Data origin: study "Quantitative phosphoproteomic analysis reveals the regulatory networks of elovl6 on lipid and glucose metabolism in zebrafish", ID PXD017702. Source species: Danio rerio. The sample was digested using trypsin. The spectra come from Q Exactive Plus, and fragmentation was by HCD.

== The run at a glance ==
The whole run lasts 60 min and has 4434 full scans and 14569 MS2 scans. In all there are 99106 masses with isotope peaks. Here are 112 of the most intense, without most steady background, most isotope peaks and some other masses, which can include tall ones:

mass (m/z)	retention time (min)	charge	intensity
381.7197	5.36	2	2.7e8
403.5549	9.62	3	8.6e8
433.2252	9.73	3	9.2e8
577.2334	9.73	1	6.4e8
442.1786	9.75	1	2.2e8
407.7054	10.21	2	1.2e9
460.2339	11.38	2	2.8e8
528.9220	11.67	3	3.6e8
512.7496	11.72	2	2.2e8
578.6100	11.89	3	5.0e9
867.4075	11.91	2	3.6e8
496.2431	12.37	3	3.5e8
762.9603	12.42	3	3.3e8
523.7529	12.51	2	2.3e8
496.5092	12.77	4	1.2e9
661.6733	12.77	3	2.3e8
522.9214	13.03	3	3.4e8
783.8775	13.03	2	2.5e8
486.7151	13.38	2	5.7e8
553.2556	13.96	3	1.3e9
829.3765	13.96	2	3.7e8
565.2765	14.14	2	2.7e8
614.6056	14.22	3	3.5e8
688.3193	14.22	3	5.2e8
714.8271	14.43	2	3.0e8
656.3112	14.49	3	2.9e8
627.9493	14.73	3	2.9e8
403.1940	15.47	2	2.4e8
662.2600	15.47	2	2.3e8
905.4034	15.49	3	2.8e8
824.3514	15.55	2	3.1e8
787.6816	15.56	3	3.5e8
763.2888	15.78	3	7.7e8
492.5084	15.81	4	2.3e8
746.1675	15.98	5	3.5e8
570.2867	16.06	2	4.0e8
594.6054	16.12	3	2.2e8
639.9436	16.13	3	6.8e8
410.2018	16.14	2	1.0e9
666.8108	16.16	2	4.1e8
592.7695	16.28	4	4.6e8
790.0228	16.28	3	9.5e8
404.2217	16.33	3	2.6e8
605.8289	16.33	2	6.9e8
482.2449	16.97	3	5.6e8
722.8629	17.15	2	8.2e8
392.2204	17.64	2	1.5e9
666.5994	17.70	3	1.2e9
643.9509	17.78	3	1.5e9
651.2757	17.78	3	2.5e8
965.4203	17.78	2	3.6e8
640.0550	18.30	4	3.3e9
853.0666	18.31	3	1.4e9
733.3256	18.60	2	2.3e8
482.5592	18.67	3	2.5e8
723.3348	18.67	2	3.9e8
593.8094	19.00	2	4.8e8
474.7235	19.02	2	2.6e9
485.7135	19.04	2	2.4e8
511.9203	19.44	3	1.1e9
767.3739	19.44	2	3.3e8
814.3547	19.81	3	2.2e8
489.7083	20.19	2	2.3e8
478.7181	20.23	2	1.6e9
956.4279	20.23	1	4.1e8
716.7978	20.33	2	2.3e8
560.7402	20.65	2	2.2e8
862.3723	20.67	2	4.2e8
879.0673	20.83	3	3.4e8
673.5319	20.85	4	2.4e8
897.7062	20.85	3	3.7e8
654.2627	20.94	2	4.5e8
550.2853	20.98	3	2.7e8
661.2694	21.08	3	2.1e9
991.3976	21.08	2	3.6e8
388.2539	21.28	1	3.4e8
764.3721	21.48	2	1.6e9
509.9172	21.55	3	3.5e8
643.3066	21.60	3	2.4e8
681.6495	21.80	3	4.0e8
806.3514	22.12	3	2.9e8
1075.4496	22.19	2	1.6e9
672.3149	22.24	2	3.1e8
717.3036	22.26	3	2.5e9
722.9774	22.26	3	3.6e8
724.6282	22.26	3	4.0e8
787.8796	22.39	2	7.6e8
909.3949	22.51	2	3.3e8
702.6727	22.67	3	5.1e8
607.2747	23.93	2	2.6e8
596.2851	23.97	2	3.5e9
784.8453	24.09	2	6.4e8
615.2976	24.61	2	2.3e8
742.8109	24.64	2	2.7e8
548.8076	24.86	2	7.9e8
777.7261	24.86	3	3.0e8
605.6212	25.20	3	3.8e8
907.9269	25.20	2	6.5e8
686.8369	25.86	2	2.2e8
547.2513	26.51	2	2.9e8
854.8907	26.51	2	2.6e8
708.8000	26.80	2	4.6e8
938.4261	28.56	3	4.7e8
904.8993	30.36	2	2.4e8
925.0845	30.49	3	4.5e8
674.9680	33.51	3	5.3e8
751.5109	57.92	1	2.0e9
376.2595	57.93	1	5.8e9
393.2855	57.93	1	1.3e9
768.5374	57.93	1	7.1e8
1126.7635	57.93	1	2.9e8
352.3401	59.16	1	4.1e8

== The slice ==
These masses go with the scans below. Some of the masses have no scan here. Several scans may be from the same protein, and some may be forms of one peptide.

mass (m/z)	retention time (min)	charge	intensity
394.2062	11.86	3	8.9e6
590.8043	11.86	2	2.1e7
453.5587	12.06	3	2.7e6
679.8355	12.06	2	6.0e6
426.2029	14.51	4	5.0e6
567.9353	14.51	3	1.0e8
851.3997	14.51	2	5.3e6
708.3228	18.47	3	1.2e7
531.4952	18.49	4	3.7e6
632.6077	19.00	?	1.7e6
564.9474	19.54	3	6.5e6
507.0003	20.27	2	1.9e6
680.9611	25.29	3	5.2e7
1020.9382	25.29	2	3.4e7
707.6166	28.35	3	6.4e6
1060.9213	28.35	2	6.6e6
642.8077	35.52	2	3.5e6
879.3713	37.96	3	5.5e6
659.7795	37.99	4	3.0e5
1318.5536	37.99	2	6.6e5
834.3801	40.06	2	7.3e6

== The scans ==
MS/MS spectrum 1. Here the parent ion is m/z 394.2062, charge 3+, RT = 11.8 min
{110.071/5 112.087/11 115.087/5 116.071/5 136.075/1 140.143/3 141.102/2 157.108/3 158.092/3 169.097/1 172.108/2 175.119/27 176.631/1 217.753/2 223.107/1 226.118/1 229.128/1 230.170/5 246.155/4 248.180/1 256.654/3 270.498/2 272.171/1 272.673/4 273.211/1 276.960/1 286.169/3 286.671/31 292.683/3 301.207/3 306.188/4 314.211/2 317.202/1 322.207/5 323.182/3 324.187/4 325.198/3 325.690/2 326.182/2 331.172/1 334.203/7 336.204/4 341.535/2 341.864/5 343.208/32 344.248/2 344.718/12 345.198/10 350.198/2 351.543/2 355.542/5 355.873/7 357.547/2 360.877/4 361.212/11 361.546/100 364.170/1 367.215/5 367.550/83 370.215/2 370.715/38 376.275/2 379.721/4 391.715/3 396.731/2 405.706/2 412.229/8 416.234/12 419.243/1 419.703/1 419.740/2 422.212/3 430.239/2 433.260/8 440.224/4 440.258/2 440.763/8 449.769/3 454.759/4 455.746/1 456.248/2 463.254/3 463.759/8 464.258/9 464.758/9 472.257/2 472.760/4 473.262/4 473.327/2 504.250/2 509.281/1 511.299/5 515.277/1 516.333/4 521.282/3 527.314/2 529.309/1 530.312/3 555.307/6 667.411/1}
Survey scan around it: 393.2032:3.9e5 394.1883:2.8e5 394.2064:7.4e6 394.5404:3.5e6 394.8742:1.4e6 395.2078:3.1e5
Suggested sequence: [TMT6plex]-ADRVS[Phospho]PAR 0.99
Peak annotations: imm(R-NH3) = 112.09 | internal PA-CO = 141.10 | y1-H2O = 157.11 | y1-NH3 = 158.09 | internal PA = 169.10 | y3(2+) = 172.11 | y1 = 175.12 | y2-NH3 = 229.13 | whole tag = 230.17 | y2 = 246.16 | a1 = 273.21 | b3(2+) = 286.67 | b1 = 301.21 | y3-H2O = 325.20 | y3-NH3 = 326.18 | y6-H3PO4(2+) = 334.20 | b4(2+) = 336.20 | y3 = 343.21 | precursor-H3PO4(3+) = 361.55 | b5-H3PO4(2+) = 370.72 | y7-H3PO4(2+) = 391.72 | y4-H3PO4 = 412.23 | b2 = 416.23 | b6-H3PO4(2+) = 419.24 | b5(2+) = 419.70 | b6-H3PO4(2+) M+1 = 419.74 | b7-H3PO4(2+) = 454.76 | y5-H3PO4 = 511.30 | b3-NH3 = 555.31

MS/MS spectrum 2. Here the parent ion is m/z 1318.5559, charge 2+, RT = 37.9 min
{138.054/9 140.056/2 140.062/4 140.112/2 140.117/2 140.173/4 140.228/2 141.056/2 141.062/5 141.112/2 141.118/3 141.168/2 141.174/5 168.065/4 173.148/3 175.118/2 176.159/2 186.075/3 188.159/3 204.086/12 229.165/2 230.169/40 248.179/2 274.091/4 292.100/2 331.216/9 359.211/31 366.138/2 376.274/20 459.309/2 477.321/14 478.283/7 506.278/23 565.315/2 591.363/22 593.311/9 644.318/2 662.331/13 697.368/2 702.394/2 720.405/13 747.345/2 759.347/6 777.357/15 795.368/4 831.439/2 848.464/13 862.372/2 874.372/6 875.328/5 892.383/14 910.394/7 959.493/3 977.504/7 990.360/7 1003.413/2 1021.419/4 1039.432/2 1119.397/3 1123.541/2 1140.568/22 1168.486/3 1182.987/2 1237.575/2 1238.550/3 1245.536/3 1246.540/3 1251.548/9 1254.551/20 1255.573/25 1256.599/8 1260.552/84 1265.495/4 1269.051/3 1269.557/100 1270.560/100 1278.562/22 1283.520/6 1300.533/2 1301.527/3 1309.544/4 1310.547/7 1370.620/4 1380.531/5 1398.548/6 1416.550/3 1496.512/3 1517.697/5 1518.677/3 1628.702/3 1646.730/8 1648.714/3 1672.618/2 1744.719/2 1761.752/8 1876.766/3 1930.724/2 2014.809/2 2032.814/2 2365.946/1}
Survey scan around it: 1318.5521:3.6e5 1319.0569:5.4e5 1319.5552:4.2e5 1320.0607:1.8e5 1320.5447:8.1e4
Suggested sequence: [TMT6plex]-EFSS[Phospho]DDEFDDYEQENTK[TMT6plex] 0.98
Peak annotations: whole tag = 230.17 | a1 = 331.22 | b1 = 359.21 | y1 = 376.27 | y2-H2O = 459.31 | y2 = 477.32 | a2 = 478.28 | b2 = 506.28 | a3 = 565.32 | y3 = 591.36 | b3 = 593.31 | b4-H3PO4 = 662.33 | y4-H2O = 702.39 | y4 = 720.41 | y10(2+) = 759.35 | b5-H3PO4 = 777.36 | y5-NH3 = 831.44 | y5 = 848.46 | b5 = 875.33 | b6-H3PO4 = 892.38 | y6-H2O = 959.49 | y6 = 977.50 | b6 = 990.36 | b7-H3PO4 = 1021.42 | b7 = 1119.40 | y7-NH3 = 1123.54 | y7 = 1140.57 | b8-H3PO4 = 1168.49 | y8-H2O = 1237.58 | precursor-H3PO4(2+) = 1269.56 | b9-H3PO4 = 1283.52 | precursor-H2O(2+) = 1309.54 | y9 = 1370.62 | b10-H3PO4 = 1398.55 | b10 = 1496.51 | y10 = 1517.70 | y11 = 1646.73 | y12-NH3 = 1744.72 | y12 = 1761.75 | y13 = 1876.77

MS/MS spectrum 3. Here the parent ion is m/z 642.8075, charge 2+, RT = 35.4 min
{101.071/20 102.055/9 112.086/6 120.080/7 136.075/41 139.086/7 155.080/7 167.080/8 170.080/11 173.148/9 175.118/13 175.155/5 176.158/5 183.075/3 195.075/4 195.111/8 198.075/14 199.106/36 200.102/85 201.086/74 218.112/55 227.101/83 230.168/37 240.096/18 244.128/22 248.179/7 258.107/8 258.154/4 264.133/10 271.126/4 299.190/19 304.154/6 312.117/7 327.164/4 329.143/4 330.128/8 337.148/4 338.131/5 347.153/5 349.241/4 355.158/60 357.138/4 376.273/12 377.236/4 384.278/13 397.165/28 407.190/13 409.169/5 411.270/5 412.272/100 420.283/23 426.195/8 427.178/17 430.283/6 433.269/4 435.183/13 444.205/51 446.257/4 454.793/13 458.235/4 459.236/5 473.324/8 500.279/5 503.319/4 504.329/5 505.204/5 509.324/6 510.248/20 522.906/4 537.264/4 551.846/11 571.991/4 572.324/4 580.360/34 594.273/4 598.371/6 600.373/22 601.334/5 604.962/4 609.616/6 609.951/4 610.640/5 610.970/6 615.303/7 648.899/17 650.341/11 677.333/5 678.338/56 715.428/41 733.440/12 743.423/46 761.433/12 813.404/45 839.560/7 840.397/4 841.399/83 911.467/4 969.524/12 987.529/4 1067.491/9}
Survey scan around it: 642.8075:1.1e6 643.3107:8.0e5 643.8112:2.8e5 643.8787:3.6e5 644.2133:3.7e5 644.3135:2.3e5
Suggested sequence: [TMT6plex]-S[Phospho]LPAYPEQA 0.99
Peak annotations: imm(Q) = 101.07 | imm(E) = 102.06 | imm(Y) = 136.08 | internal PE-CO = 199.11 | y2-H2O = 200.10 | y2-NH3 = 201.09 | y2 = 218.11 | internal PE = 227.10 | whole tag = 230.17 | internal EQ-H2O = 240.10 | internal EQ = 258.11 | y3-H2O = 329.14 | y3-NH3 = 330.13 | internal PEQ-H2O = 337.15 | y3 = 347.15 | internal PEQ = 355.16 | b1 = 397.17 | b2-H3PO4 = 412.27 | y4-H2O = 426.20 | y4-NH3 = 427.18 | y4 = 444.21 | b3-H3PO4 = 509.32 | b2 = 510.25 | b4-H3PO4 = 580.36 | a4 = 650.34 | b4 = 678.34 | b5-H3PO4 = 743.42 | a5 = 813.40 | b5 = 841.40 | b7-H3PO4 = 969.52 | b7 = 1067.49

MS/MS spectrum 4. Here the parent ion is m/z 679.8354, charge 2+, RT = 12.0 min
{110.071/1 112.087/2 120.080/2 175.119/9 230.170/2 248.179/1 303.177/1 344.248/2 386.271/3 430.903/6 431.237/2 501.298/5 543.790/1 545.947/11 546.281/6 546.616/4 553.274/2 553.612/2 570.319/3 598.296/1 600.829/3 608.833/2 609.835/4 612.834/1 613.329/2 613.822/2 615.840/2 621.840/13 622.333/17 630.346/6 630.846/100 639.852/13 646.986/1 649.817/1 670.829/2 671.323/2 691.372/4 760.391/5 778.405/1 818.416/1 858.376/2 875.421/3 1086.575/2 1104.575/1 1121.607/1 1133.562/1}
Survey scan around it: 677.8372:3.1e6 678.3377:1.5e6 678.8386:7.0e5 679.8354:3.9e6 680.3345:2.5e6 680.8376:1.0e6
Suggested sequence: [TMT6plex]-RDS[Phospho]TSSLQR 0.90
Peak annotations: imm(R-NH3) = 112.09 | y1 = 175.12 | whole tag = 230.17 | y2 = 303.18 | b1 = 386.27 | b2 = 501.30 | b8-H3PO4(2+) = 543.79 | b3-H3PO4 = 570.32 | precursor-H3PO4(2+) = 630.85 | precursor-H2O(2+) = 670.83 | precursor-NH3(2+) = 671.32 | y6 = 691.37 | y7-H3PO4 = 760.39 | y7 = 858.38 | y8-H3PO4 = 875.42 | b8-H3PO4 = 1086.58

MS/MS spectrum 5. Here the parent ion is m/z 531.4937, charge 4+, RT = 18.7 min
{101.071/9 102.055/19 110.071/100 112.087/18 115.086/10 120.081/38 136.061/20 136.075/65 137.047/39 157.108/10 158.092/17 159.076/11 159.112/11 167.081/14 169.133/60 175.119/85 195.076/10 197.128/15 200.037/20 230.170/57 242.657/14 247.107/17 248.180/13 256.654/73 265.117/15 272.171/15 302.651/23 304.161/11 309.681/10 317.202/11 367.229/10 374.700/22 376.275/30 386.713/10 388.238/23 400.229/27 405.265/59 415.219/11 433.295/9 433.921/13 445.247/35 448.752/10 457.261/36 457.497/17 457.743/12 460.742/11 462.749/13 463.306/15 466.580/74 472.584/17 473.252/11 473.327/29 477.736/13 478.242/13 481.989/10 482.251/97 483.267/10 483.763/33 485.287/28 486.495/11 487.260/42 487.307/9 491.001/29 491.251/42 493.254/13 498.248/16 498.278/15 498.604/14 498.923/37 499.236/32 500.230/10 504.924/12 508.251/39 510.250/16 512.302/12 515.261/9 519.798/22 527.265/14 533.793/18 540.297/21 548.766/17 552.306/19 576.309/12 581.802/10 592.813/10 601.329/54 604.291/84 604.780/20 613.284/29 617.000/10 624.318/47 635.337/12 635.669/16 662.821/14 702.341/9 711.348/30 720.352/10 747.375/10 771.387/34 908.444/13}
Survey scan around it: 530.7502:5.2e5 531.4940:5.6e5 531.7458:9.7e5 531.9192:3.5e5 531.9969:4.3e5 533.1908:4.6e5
Suggested sequence: [TMT6plex]-SAS[Phospho]M[Oxidation]PVETSHFHSPQR 0.99
Peak annotations: imm(Q) = 101.07 | imm(E) = 102.06 | imm(H) = 110.07 | imm(R-NH3) = 112.09 | imm(F) = 120.08 | y1-H2O = 157.11 | y1-NH3 = 158.09 | y1 = 175.12 | whole tag = 230.17 | b1 = 317.20 | b2 = 388.24 | y3 = 400.23 | b3-H3PO4 = 457.26 | y4 = 487.26 | y9(2+) = 548.77 | b4-H3PO4 = 604.29 | y10-NH3(2+) = 604.78 | y10(2+) = 613.28 | y5 = 624.32 | y11(2+) = 662.82 | y12-H2O(2+) = 702.34 | y12(2+) = 711.35 | y6 = 771.39 | y7 = 908.44

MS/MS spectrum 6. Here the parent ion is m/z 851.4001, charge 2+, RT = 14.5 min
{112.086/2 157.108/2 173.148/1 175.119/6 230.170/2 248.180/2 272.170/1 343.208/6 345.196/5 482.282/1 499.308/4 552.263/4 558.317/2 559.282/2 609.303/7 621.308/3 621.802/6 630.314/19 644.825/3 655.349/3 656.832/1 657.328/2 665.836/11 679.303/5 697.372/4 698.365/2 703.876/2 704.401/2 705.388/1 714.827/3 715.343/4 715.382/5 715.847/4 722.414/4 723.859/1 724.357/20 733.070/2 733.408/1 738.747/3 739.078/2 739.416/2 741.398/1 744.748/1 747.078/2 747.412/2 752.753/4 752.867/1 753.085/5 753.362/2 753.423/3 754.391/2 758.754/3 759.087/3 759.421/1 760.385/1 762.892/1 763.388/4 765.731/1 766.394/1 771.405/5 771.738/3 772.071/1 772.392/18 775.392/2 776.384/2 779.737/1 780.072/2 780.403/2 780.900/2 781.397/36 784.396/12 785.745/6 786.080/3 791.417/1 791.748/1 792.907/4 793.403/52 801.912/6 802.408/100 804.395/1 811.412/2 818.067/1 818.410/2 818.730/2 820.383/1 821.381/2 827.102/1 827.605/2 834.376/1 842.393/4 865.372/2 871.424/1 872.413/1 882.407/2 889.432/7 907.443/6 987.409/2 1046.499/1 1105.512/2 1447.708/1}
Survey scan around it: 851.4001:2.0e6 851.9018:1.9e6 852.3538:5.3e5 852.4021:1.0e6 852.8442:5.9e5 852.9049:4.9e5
Suggested sequence: [TMT6plex]-DGRFS[Phospho]DSERPAR 0.85 / [TMT6plex]-DGRFSDS[Phospho]ERPAR 0.15
The peaks do not settle the modification site.
Peak annotations, taking the likeliest candidate: imm(R-NH3) = 112.09 | y1-H2O = 157.11 | y1 = 175.12 | whole tag = 230.17 | y3 = 343.21 | b1 = 345.20 | y4-NH3 = 482.28 | y4 = 499.31 | b3 = 558.32 | y11-H3PO4(2+) = 630.31 | y11(2+) = 679.30 | y6-H2O = 697.37 | b4 = 705.39 | y6 = 715.38 | precursor-H3PO4(2+) = 802.41 | precursor-H2O(2+) = 842.39 | b6-H3PO4 = 889.43 | b6 = 987.41 | y9-H3PO4 = 1046.50 | b8-H3PO4 = 1105.51

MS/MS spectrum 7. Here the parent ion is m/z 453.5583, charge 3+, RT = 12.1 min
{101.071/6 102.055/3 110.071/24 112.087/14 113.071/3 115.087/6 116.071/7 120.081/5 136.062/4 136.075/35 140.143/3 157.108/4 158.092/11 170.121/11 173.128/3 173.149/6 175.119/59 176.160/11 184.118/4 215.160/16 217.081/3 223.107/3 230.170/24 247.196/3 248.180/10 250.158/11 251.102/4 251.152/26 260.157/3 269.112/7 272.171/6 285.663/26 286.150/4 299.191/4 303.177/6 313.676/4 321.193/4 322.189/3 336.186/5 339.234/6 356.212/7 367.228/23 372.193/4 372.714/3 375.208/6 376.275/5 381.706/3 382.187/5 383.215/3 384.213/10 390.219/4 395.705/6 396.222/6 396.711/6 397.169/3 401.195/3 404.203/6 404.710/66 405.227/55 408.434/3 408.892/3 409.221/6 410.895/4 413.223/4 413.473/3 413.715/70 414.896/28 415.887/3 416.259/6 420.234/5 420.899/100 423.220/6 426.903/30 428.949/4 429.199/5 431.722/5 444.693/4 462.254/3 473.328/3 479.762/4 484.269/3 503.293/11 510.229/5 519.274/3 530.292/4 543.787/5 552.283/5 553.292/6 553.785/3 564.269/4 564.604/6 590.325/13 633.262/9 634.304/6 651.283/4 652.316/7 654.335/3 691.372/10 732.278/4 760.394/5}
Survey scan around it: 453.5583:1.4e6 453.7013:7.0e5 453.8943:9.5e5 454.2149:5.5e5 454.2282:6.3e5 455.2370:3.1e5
Same neutral mass as scan 4, at another charge and at about the same time. The peaks in common include that scan's y1, y2 and y6.
Suggested sequence: [TMT6plex]-RDS[Phospho]TSSLQR 0.99
Peak annotations: imm(Q) = 101.07 | imm(R-NH3) = 112.09 | y1-H2O = 157.11 | y1-NH3 = 158.09 | y1 = 175.12 | whole tag = 230.17 | b2(2+) = 251.15 | b3-H3PO4(2+) = 285.66 | y2-NH3 = 286.15 | y2 = 303.18 | b4-H3PO4(2+) = 336.19 | y3 = 416.26 | precursor-H3PO4(3+) = 420.90 | b6-H3PO4(2+) = 423.22 | b7-H3PO4(2+) = 479.76 | b2-NH3 = 484.27 | y4 = 503.29 | b8-H3PO4(2+) = 543.79 | y5 = 590.33 | y6 = 691.37 | y7-H3PO4 = 760.39

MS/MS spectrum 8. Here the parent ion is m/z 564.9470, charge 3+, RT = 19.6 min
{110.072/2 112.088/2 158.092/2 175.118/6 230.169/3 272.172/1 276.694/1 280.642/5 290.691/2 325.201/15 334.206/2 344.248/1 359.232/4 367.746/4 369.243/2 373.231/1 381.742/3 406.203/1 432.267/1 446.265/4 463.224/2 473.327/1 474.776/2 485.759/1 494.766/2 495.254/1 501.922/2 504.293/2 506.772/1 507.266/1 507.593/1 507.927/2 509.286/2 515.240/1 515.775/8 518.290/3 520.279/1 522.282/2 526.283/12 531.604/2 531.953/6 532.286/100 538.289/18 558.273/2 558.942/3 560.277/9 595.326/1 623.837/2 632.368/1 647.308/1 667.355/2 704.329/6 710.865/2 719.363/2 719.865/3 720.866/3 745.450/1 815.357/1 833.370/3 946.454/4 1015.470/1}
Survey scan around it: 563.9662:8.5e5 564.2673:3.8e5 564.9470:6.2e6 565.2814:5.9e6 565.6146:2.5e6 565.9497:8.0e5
Suggested sequence: [TMT6plex]-RPPS[Phospho]LEGSPGGSSR 0.99
Peak annotations: imm(R-NH3) = 112.09 | y1-NH3 = 158.09 | y1 = 175.12 | whole tag = 230.17 | y6(2+) = 280.64 | b3(2+) = 290.69 | b4-H3PO4(2+) = 325.20 | b5-H3PO4(2+) = 381.74 | y4 = 406.20 | b6-H3PO4(2+) = 446.27 | y5 = 463.22 | b7-H3PO4(2+) = 474.78 | b6(2+) = 495.25 | b8-H3PO4(2+) = 518.29 | precursor-H3PO4(3+) = 532.29 | b8-H2O(2+) = 558.27 | precursor-H2O(3+) = 558.94 | y6 = 560.28 | b10-H3PO4(2+) = 595.33 | b11-H3PO4(2+) = 623.84 | y7 = 647.31 | b12-H3PO4(2+) = 667.36 | y8 = 704.33 | b13-H3PO4(2+) = 710.87 | y9-H2O = 815.36 | y9 = 833.37 | y10 = 946.45 | y11-H3PO4 = 1015.47

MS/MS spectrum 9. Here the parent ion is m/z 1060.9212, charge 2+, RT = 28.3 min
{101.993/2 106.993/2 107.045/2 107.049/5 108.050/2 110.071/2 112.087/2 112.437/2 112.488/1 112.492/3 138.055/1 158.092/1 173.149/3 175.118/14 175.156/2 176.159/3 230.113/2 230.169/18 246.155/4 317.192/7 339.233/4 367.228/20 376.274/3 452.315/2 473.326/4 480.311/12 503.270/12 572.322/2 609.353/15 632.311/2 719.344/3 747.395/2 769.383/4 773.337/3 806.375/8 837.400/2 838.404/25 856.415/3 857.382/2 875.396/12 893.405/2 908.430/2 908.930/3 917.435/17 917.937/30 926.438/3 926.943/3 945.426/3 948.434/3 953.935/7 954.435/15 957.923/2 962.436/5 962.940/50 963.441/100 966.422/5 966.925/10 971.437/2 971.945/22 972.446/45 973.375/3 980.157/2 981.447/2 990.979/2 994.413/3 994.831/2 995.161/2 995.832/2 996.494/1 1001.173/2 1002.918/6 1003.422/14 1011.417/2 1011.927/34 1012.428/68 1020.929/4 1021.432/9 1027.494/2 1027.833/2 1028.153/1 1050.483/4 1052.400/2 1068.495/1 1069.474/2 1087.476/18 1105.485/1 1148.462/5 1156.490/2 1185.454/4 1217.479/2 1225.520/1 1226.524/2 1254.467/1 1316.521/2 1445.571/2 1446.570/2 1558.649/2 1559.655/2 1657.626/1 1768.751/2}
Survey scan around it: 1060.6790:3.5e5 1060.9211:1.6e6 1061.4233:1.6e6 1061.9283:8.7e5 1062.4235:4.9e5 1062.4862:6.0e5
Suggested sequence: [TMT6plex]-HLEC[Carbamidomethyl]S[Phospho]PDS[Phospho]SSEWAAR 0.98
Peak annotations: imm(H) = 110.07 | imm(R-NH3) = 112.09 | y1-NH3 = 158.09 | y1 = 175.12 | whole tag = 230.17 | y2 = 246.16 | y3 = 317.19 | a1 = 339.23 | b1 = 367.23 | a2 = 452.32 | b2 = 480.31 | y4 = 503.27 | b3 = 609.35 | y5 = 632.31 | y6 = 719.34 | b4 = 769.38 | y7 = 806.38 | b5-H3PO4 = 838.40 | y8-H3PO4 = 875.40 | y8 = 973.38 | precursor-H3PO4(2+) = 1011.93 | precursor-H3PO4(2+) M+1 = 1012.43 | b7-H3PO4 = 1050.48 | precursor-NH3(2+) = 1052.40 | y10-H3PO4 = 1087.48 | b7 = 1148.46 | y10 = 1185.45 | b8-H3PO4 = 1217.48 | y11-H3PO4 = 1254.47

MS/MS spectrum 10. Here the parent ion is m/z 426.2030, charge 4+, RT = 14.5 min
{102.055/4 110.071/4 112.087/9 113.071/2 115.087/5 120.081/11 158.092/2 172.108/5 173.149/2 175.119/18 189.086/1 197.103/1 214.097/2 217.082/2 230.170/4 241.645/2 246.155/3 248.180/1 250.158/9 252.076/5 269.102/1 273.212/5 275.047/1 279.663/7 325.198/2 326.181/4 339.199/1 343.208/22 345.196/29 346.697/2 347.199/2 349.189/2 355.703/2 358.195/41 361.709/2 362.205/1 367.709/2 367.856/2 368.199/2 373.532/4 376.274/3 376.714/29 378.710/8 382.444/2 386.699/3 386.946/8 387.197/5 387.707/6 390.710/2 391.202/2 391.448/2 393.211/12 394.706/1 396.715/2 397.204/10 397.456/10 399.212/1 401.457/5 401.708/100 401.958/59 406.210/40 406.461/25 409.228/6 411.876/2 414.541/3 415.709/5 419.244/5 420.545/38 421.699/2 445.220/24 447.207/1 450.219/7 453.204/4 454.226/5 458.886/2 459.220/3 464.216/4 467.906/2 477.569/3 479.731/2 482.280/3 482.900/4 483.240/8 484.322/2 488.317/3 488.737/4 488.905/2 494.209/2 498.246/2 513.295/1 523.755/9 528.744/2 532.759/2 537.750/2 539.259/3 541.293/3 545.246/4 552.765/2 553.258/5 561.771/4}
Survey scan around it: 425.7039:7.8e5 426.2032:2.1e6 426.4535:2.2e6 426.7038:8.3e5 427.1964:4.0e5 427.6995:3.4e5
The same neutral mass as scan 6, at another charge and at about the same time. Shared peaks include that scan's b1, y1 and y3.
Suggested sequence: [TMT6plex]-DGRFS[Phospho]DSERPAR 0.98
Peak annotations: imm(E) = 102.06 | imm(R-NH3) = 112.09 | imm(F) = 120.08 | y1-NH3 = 158.09 | y3(2+) = 172.11 | y1 = 175.12 | internal SE-CO = 189.09 | internal SE = 217.08 | whole tag = 230.17 | y4-NH3(2+) = 241.65 | y2 = 246.16 | y4(2+) = 250.16 | b3(2+) = 279.66 | y3-H2O = 325.20 | y3-NH3 = 326.18 | y3 = 343.21 | b1 = 345.20 | y6-H2O(2+) = 349.19 | y6(2+) = 358.20 | b5-H3PO4(2+) = 387.71 | precursor-H3PO4(4+) = 401.71 | precursor-H3PO4(4+) M+1 = 401.96 | y7(2+) = 415.71 | precursor-H2O(4+) = 421.70 | b6-H3PO4(2+) = 445.22 | y8-H3PO4(2+) = 450.22 | y11(3+) = 453.20 | y4-NH3 = 482.28 | b7-H3PO4(2+) = 488.74 | b6(2+) = 494.21 | y9-H3PO4(2+) = 523.76 | b3-NH3 = 541.29 | b8-H3PO4(2+) = 553.26

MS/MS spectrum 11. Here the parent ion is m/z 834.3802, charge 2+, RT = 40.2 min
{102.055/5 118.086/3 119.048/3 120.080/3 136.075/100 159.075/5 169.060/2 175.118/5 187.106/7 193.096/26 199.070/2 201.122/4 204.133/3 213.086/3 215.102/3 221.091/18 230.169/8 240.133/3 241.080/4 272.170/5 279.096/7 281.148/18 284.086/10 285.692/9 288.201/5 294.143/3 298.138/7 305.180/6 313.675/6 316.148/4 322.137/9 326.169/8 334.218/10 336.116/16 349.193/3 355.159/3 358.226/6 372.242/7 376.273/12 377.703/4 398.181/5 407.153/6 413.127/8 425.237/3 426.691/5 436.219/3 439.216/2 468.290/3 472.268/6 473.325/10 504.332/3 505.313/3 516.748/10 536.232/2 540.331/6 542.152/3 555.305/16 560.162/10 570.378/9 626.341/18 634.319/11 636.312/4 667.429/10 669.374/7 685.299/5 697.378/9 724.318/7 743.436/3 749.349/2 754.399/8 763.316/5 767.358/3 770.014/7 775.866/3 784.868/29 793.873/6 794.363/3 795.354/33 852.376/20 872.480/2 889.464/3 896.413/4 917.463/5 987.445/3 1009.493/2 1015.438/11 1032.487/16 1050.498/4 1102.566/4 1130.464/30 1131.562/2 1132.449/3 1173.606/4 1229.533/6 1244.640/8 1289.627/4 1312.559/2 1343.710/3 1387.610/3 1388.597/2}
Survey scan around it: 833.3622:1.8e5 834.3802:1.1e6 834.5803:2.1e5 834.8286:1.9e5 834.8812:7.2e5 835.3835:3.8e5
Suggested sequence: [TMT6plex]-QNT[Phospho]AAGYDVTGYV 0.99
Peak annotations: y1 = 118.09 | imm(Y) = 136.08 | internal TG = 159.08 | internal DV-CO = 187.11 | internal GY-CO = 193.10 | internal VT = 201.12 | internal DV = 215.10 | internal GY = 221.09 | whole tag = 230.17 | internal YD = 279.10 | y2 = 281.15 | internal DVT-H2O = 298.14 | internal DVT = 316.15 | internal TGY = 322.14 | internal GYD = 336.12 | b1 = 358.23 | internal AGYD = 407.15 | y4 = 439.22 | b2 = 472.27 | b3-H3PO4 = 555.31 | b4-H3PO4 = 626.34 | b5-H3PO4 = 697.38 | b4 = 724.32 | b6-H3PO4 = 754.40 | a5 = 767.36 | b5 = 795.35 | b6 = 852.38 | b7-H3PO4 = 917.46 | a7 = 987.45 | b7 = 1015.44 | b8-H3PO4 = 1032.49 | b8 = 1130.46 | b9-H3PO4 = 1131.56 | b9 = 1229.53 | b11-H3PO4 = 1289.63 | b10-H2O = 1312.56 | b11 = 1387.61

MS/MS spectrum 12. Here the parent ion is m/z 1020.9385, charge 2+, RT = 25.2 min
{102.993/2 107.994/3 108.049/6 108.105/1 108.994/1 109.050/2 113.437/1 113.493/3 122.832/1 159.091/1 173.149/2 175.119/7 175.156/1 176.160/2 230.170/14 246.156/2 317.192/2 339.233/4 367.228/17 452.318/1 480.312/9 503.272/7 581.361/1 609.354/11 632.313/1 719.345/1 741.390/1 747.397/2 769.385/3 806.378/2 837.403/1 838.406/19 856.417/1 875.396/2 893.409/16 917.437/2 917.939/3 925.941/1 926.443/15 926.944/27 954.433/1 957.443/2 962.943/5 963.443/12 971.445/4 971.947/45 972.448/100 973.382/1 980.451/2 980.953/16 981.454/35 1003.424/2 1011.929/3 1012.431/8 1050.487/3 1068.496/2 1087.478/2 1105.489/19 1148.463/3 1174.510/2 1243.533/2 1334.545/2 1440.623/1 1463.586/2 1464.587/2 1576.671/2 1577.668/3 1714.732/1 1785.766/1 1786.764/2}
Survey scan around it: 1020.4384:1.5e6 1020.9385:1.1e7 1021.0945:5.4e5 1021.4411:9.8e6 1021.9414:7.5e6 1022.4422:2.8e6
Against scan 9, this peptide measures about 79.97 Da lighter. Shared peaks include scan 9's b7, y1, y2, y3, y4, y5, y6 and y7. Moved by the same mass: that scan's y8 to 893.41, y10 to 1105.49.
Suggested sequence: [TMT6plex]-HLEC[Carbamidomethyl]S[Phospho]PDSSSEWAAR 0.98
Peak annotations: imm(W) = 159.09 | y1 = 175.12 | whole tag = 230.17 | y2 = 246.16 | y3 = 317.19 | a1 = 339.23 | b1 = 367.23 | a2 = 452.32 | b2 = 480.31 | y4 = 503.27 | a3 = 581.36 | b3 = 609.35 | y5 = 632.31 | y6 = 719.35 | a4 = 741.39 | b4 = 769.39 | y7 = 806.38 | b5-H3PO4 = 838.41 | y8-H2O = 875.40 | y8 = 893.41 | precursor-H3PO4(2+) = 971.95 | precursor-H3PO4(2+) M+1 = 972.45 | precursor-H2O(2+) = 1011.93 | precursor-NH3(2+) = 1012.43 | b7-H3PO4 = 1050.49 | y10-H2O = 1087.48 | y10 = 1105.49 | b7 = 1148.46 | y11-H3PO4 = 1174.51 | y12-H3PO4 = 1334.55 | b11-H3PO4 = 1440.62 | y13-H3PO4 = 1463.59 | y13-H3PO4 M+1 = 1464.59 | y14-H3PO4 = 1576.67 | y14-H3PO4 M+1 = 1577.67

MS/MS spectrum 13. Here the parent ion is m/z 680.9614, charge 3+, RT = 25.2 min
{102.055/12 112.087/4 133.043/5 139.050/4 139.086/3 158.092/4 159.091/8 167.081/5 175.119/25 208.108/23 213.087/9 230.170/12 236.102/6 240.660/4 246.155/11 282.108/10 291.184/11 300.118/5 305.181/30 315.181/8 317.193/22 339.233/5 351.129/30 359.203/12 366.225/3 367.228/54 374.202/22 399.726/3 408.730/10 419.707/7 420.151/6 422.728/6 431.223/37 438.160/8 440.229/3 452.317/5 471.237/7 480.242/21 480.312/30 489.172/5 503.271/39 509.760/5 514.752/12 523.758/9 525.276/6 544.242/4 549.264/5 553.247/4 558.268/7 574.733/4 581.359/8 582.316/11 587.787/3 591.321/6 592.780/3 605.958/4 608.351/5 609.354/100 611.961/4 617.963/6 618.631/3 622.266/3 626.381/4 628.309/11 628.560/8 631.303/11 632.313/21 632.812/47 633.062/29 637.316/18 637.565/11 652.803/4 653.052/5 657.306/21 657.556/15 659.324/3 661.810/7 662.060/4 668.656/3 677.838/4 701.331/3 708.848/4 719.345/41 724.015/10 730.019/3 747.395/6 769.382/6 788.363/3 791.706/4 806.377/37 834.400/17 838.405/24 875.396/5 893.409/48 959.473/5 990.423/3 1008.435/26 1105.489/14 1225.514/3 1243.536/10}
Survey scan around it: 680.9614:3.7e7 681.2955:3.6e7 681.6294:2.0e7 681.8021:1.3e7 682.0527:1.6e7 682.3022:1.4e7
The same neutral mass as scan 12, at another charge and at about the same time. Recurring here: that scan's y2, y3, y4, y5, y6, y7, y8 and y10.
Suggested sequence: [TMT6plex]-HLEC[Carbamidomethyl]S[Phospho]PDSSSEWAAR 0.99
Peak annotations: imm(E) = 102.06 | imm(R-NH3) = 112.09 | imm(C(cam)) = 133.04 | y1-NH3 = 158.09 | imm(W) = 159.09 | y1 = 175.12 | internal PD = 213.09 | whole tag = 230.17 | b2(2+) = 240.66 | y2 = 246.16 | internal PDS-H2O = 282.11 | internal PDS = 300.12 | b3(2+) = 305.18 | y3 = 317.19 | a1 = 339.23 | b1 = 367.23 | b5-H3PO4(2+) = 419.71 | a2 = 452.32 | b2 = 480.31 | y4 = 503.27 | y10-H2O(2+) = 544.24 | y10(2+) = 553.25 | b7(2+) = 574.73 | a3 = 581.36 | b3 = 609.35 | y5 = 632.31 | y6-H2O = 701.33 | y6 = 719.35 | b4 = 769.38 | y7-H2O = 788.36 | y7 = 806.38 | b5-H3PO4 = 838.41 | y8-H2O = 875.40 | y8 = 893.41 | y9-H2O = 990.42 | y9 = 1008.44 | y10 = 1105.49

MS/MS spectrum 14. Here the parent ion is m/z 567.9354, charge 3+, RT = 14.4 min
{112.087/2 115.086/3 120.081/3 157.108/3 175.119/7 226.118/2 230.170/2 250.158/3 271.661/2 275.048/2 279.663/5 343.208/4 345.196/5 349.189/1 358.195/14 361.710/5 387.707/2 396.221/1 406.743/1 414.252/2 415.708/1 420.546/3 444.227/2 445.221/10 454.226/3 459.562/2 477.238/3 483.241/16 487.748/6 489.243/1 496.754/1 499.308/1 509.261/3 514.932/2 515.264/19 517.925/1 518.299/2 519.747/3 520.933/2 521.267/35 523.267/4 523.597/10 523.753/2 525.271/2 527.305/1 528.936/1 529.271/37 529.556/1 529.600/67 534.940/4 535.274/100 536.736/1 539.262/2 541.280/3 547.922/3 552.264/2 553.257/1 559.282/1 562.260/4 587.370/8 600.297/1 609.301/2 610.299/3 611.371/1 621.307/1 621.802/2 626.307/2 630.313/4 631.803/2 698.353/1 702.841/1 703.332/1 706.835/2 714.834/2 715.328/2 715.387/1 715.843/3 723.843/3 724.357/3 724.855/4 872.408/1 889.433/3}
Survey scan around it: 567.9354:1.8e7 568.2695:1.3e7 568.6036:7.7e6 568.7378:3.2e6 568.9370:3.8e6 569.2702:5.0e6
The same neutral mass as scan 6, at another charge and at about the same time. Recurring here: scan 6's b1, y1, y3, y4 and y6.
Suggested sequence: [TMT6plex]-DGRFS[Phospho]DSERPAR 0.99
Peak annotations: imm(R-NH3) = 112.09 | imm(F) = 120.08 | y1-H2O = 157.11 | y1 = 175.12 | whole tag = 230.17 | y4(2+) = 250.16 | b3(2+) = 279.66 | y3 = 343.21 | b1 = 345.20 | y6-H2O(2+) = 349.19 | y6(2+) = 358.20 | b5-H3PO4(2+) = 387.71 | y7(2+) = 415.71 | b6-H3PO4(2+) = 445.22 | y4 = 499.31 | y9-H3PO4(2+) = 523.75 | precursor-H3PO4(3+) = 535.27 | b8-H3PO4(2+) = 553.26 | precursor-NH3(3+) = 562.26 | y11-H3PO4(2+) = 630.31 | y6-NH3 = 698.35 | y6 = 715.39 | b6-H3PO4 = 889.43

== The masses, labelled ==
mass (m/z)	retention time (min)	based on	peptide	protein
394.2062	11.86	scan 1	[TMT6plex]-ADRVS[Phospho]PAR	rbm15
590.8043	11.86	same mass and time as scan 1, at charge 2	[TMT6plex]-ADRVS[Phospho]PAR	rbm15
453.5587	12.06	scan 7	[TMT6plex]-RDS[Phospho]TSSLQR	rhbdf1
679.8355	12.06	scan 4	[TMT6plex]-RDS[Phospho]TSSLQR	rhbdf1
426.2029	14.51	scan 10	[TMT6plex]-DGRFS[Phospho]DSERPAR	rbm15
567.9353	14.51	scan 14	[TMT6plex]-DGRFS[Phospho]DSERPAR	rbm15
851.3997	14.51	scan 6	[TMT6plex]-DGRFS[Phospho]DSERPAR (site uncertain)	rbm15
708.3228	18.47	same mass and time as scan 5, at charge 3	[TMT6plex]-SAS[Phospho]M[Oxidation]PVETSHFHSPQR	rhbdf1
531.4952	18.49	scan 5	[TMT6plex]-SAS[Phospho]M[Oxidation]PVETSHFHSPQR	rhbdf1
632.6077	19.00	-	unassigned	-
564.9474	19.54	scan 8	[TMT6plex]-RPPS[Phospho]LEGSPGGSSR	rbm15
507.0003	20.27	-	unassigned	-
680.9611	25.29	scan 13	[TMT6plex]-HLEC[Carbamidomethyl]S[Phospho]PDSSSEWAAR	rbm15
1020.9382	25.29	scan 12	[TMT6plex]-HLEC[Carbamidomethyl]S[Phospho]PDSSSEWAAR	rbm15
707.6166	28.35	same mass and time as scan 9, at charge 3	[TMT6plex]-HLEC[Carbamidomethyl]S[Phospho]PDS[Phospho]SSEWAAR	rbm15
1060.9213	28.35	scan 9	[TMT6plex]-HLEC[Carbamidomethyl]S[Phospho]PDS[Phospho]SSEWAAR	rbm15
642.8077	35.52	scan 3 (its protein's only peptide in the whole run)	[TMT6plex]-S[Phospho]LPAYPEQA	si:ch211-152c8.5 (rests on one peptide)
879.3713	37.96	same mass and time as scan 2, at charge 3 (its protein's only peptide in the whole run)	[TMT6plex]-EFSS[Phospho]DDEFDDYEQENTK[TMT6plex]	rcc2 (rests on one peptide)
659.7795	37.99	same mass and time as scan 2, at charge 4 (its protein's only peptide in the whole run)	[TMT6plex]-EFSS[Phospho]DDEFDDYEQENTK[TMT6plex]	rcc2 (rests on one peptide)
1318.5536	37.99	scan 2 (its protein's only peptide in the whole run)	[TMT6plex]-EFSS[Phospho]DDEFDDYEQENTK[TMT6plex]	rcc2 (rests on one peptide)
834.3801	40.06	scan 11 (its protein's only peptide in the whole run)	[TMT6plex]-QNT[Phospho]AAGYDVTGYV	cldn2 (rests on one peptide)

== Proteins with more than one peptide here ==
- Scans 1, 6, 8, 9, 10, 12, 13 and 14: 4 peptides of RNA-binding protein 15 (rbm15, F1RCY7). These scans cover residues 567-581 and 584-617 of its 853 residues.
- Scans 4, 5 and 7: 2 peptides of Inactive rhomboid protein 1 (rhbdf1, Q6GMF8). These scans cover residues 6-14 and 49-64 of its 857 residues.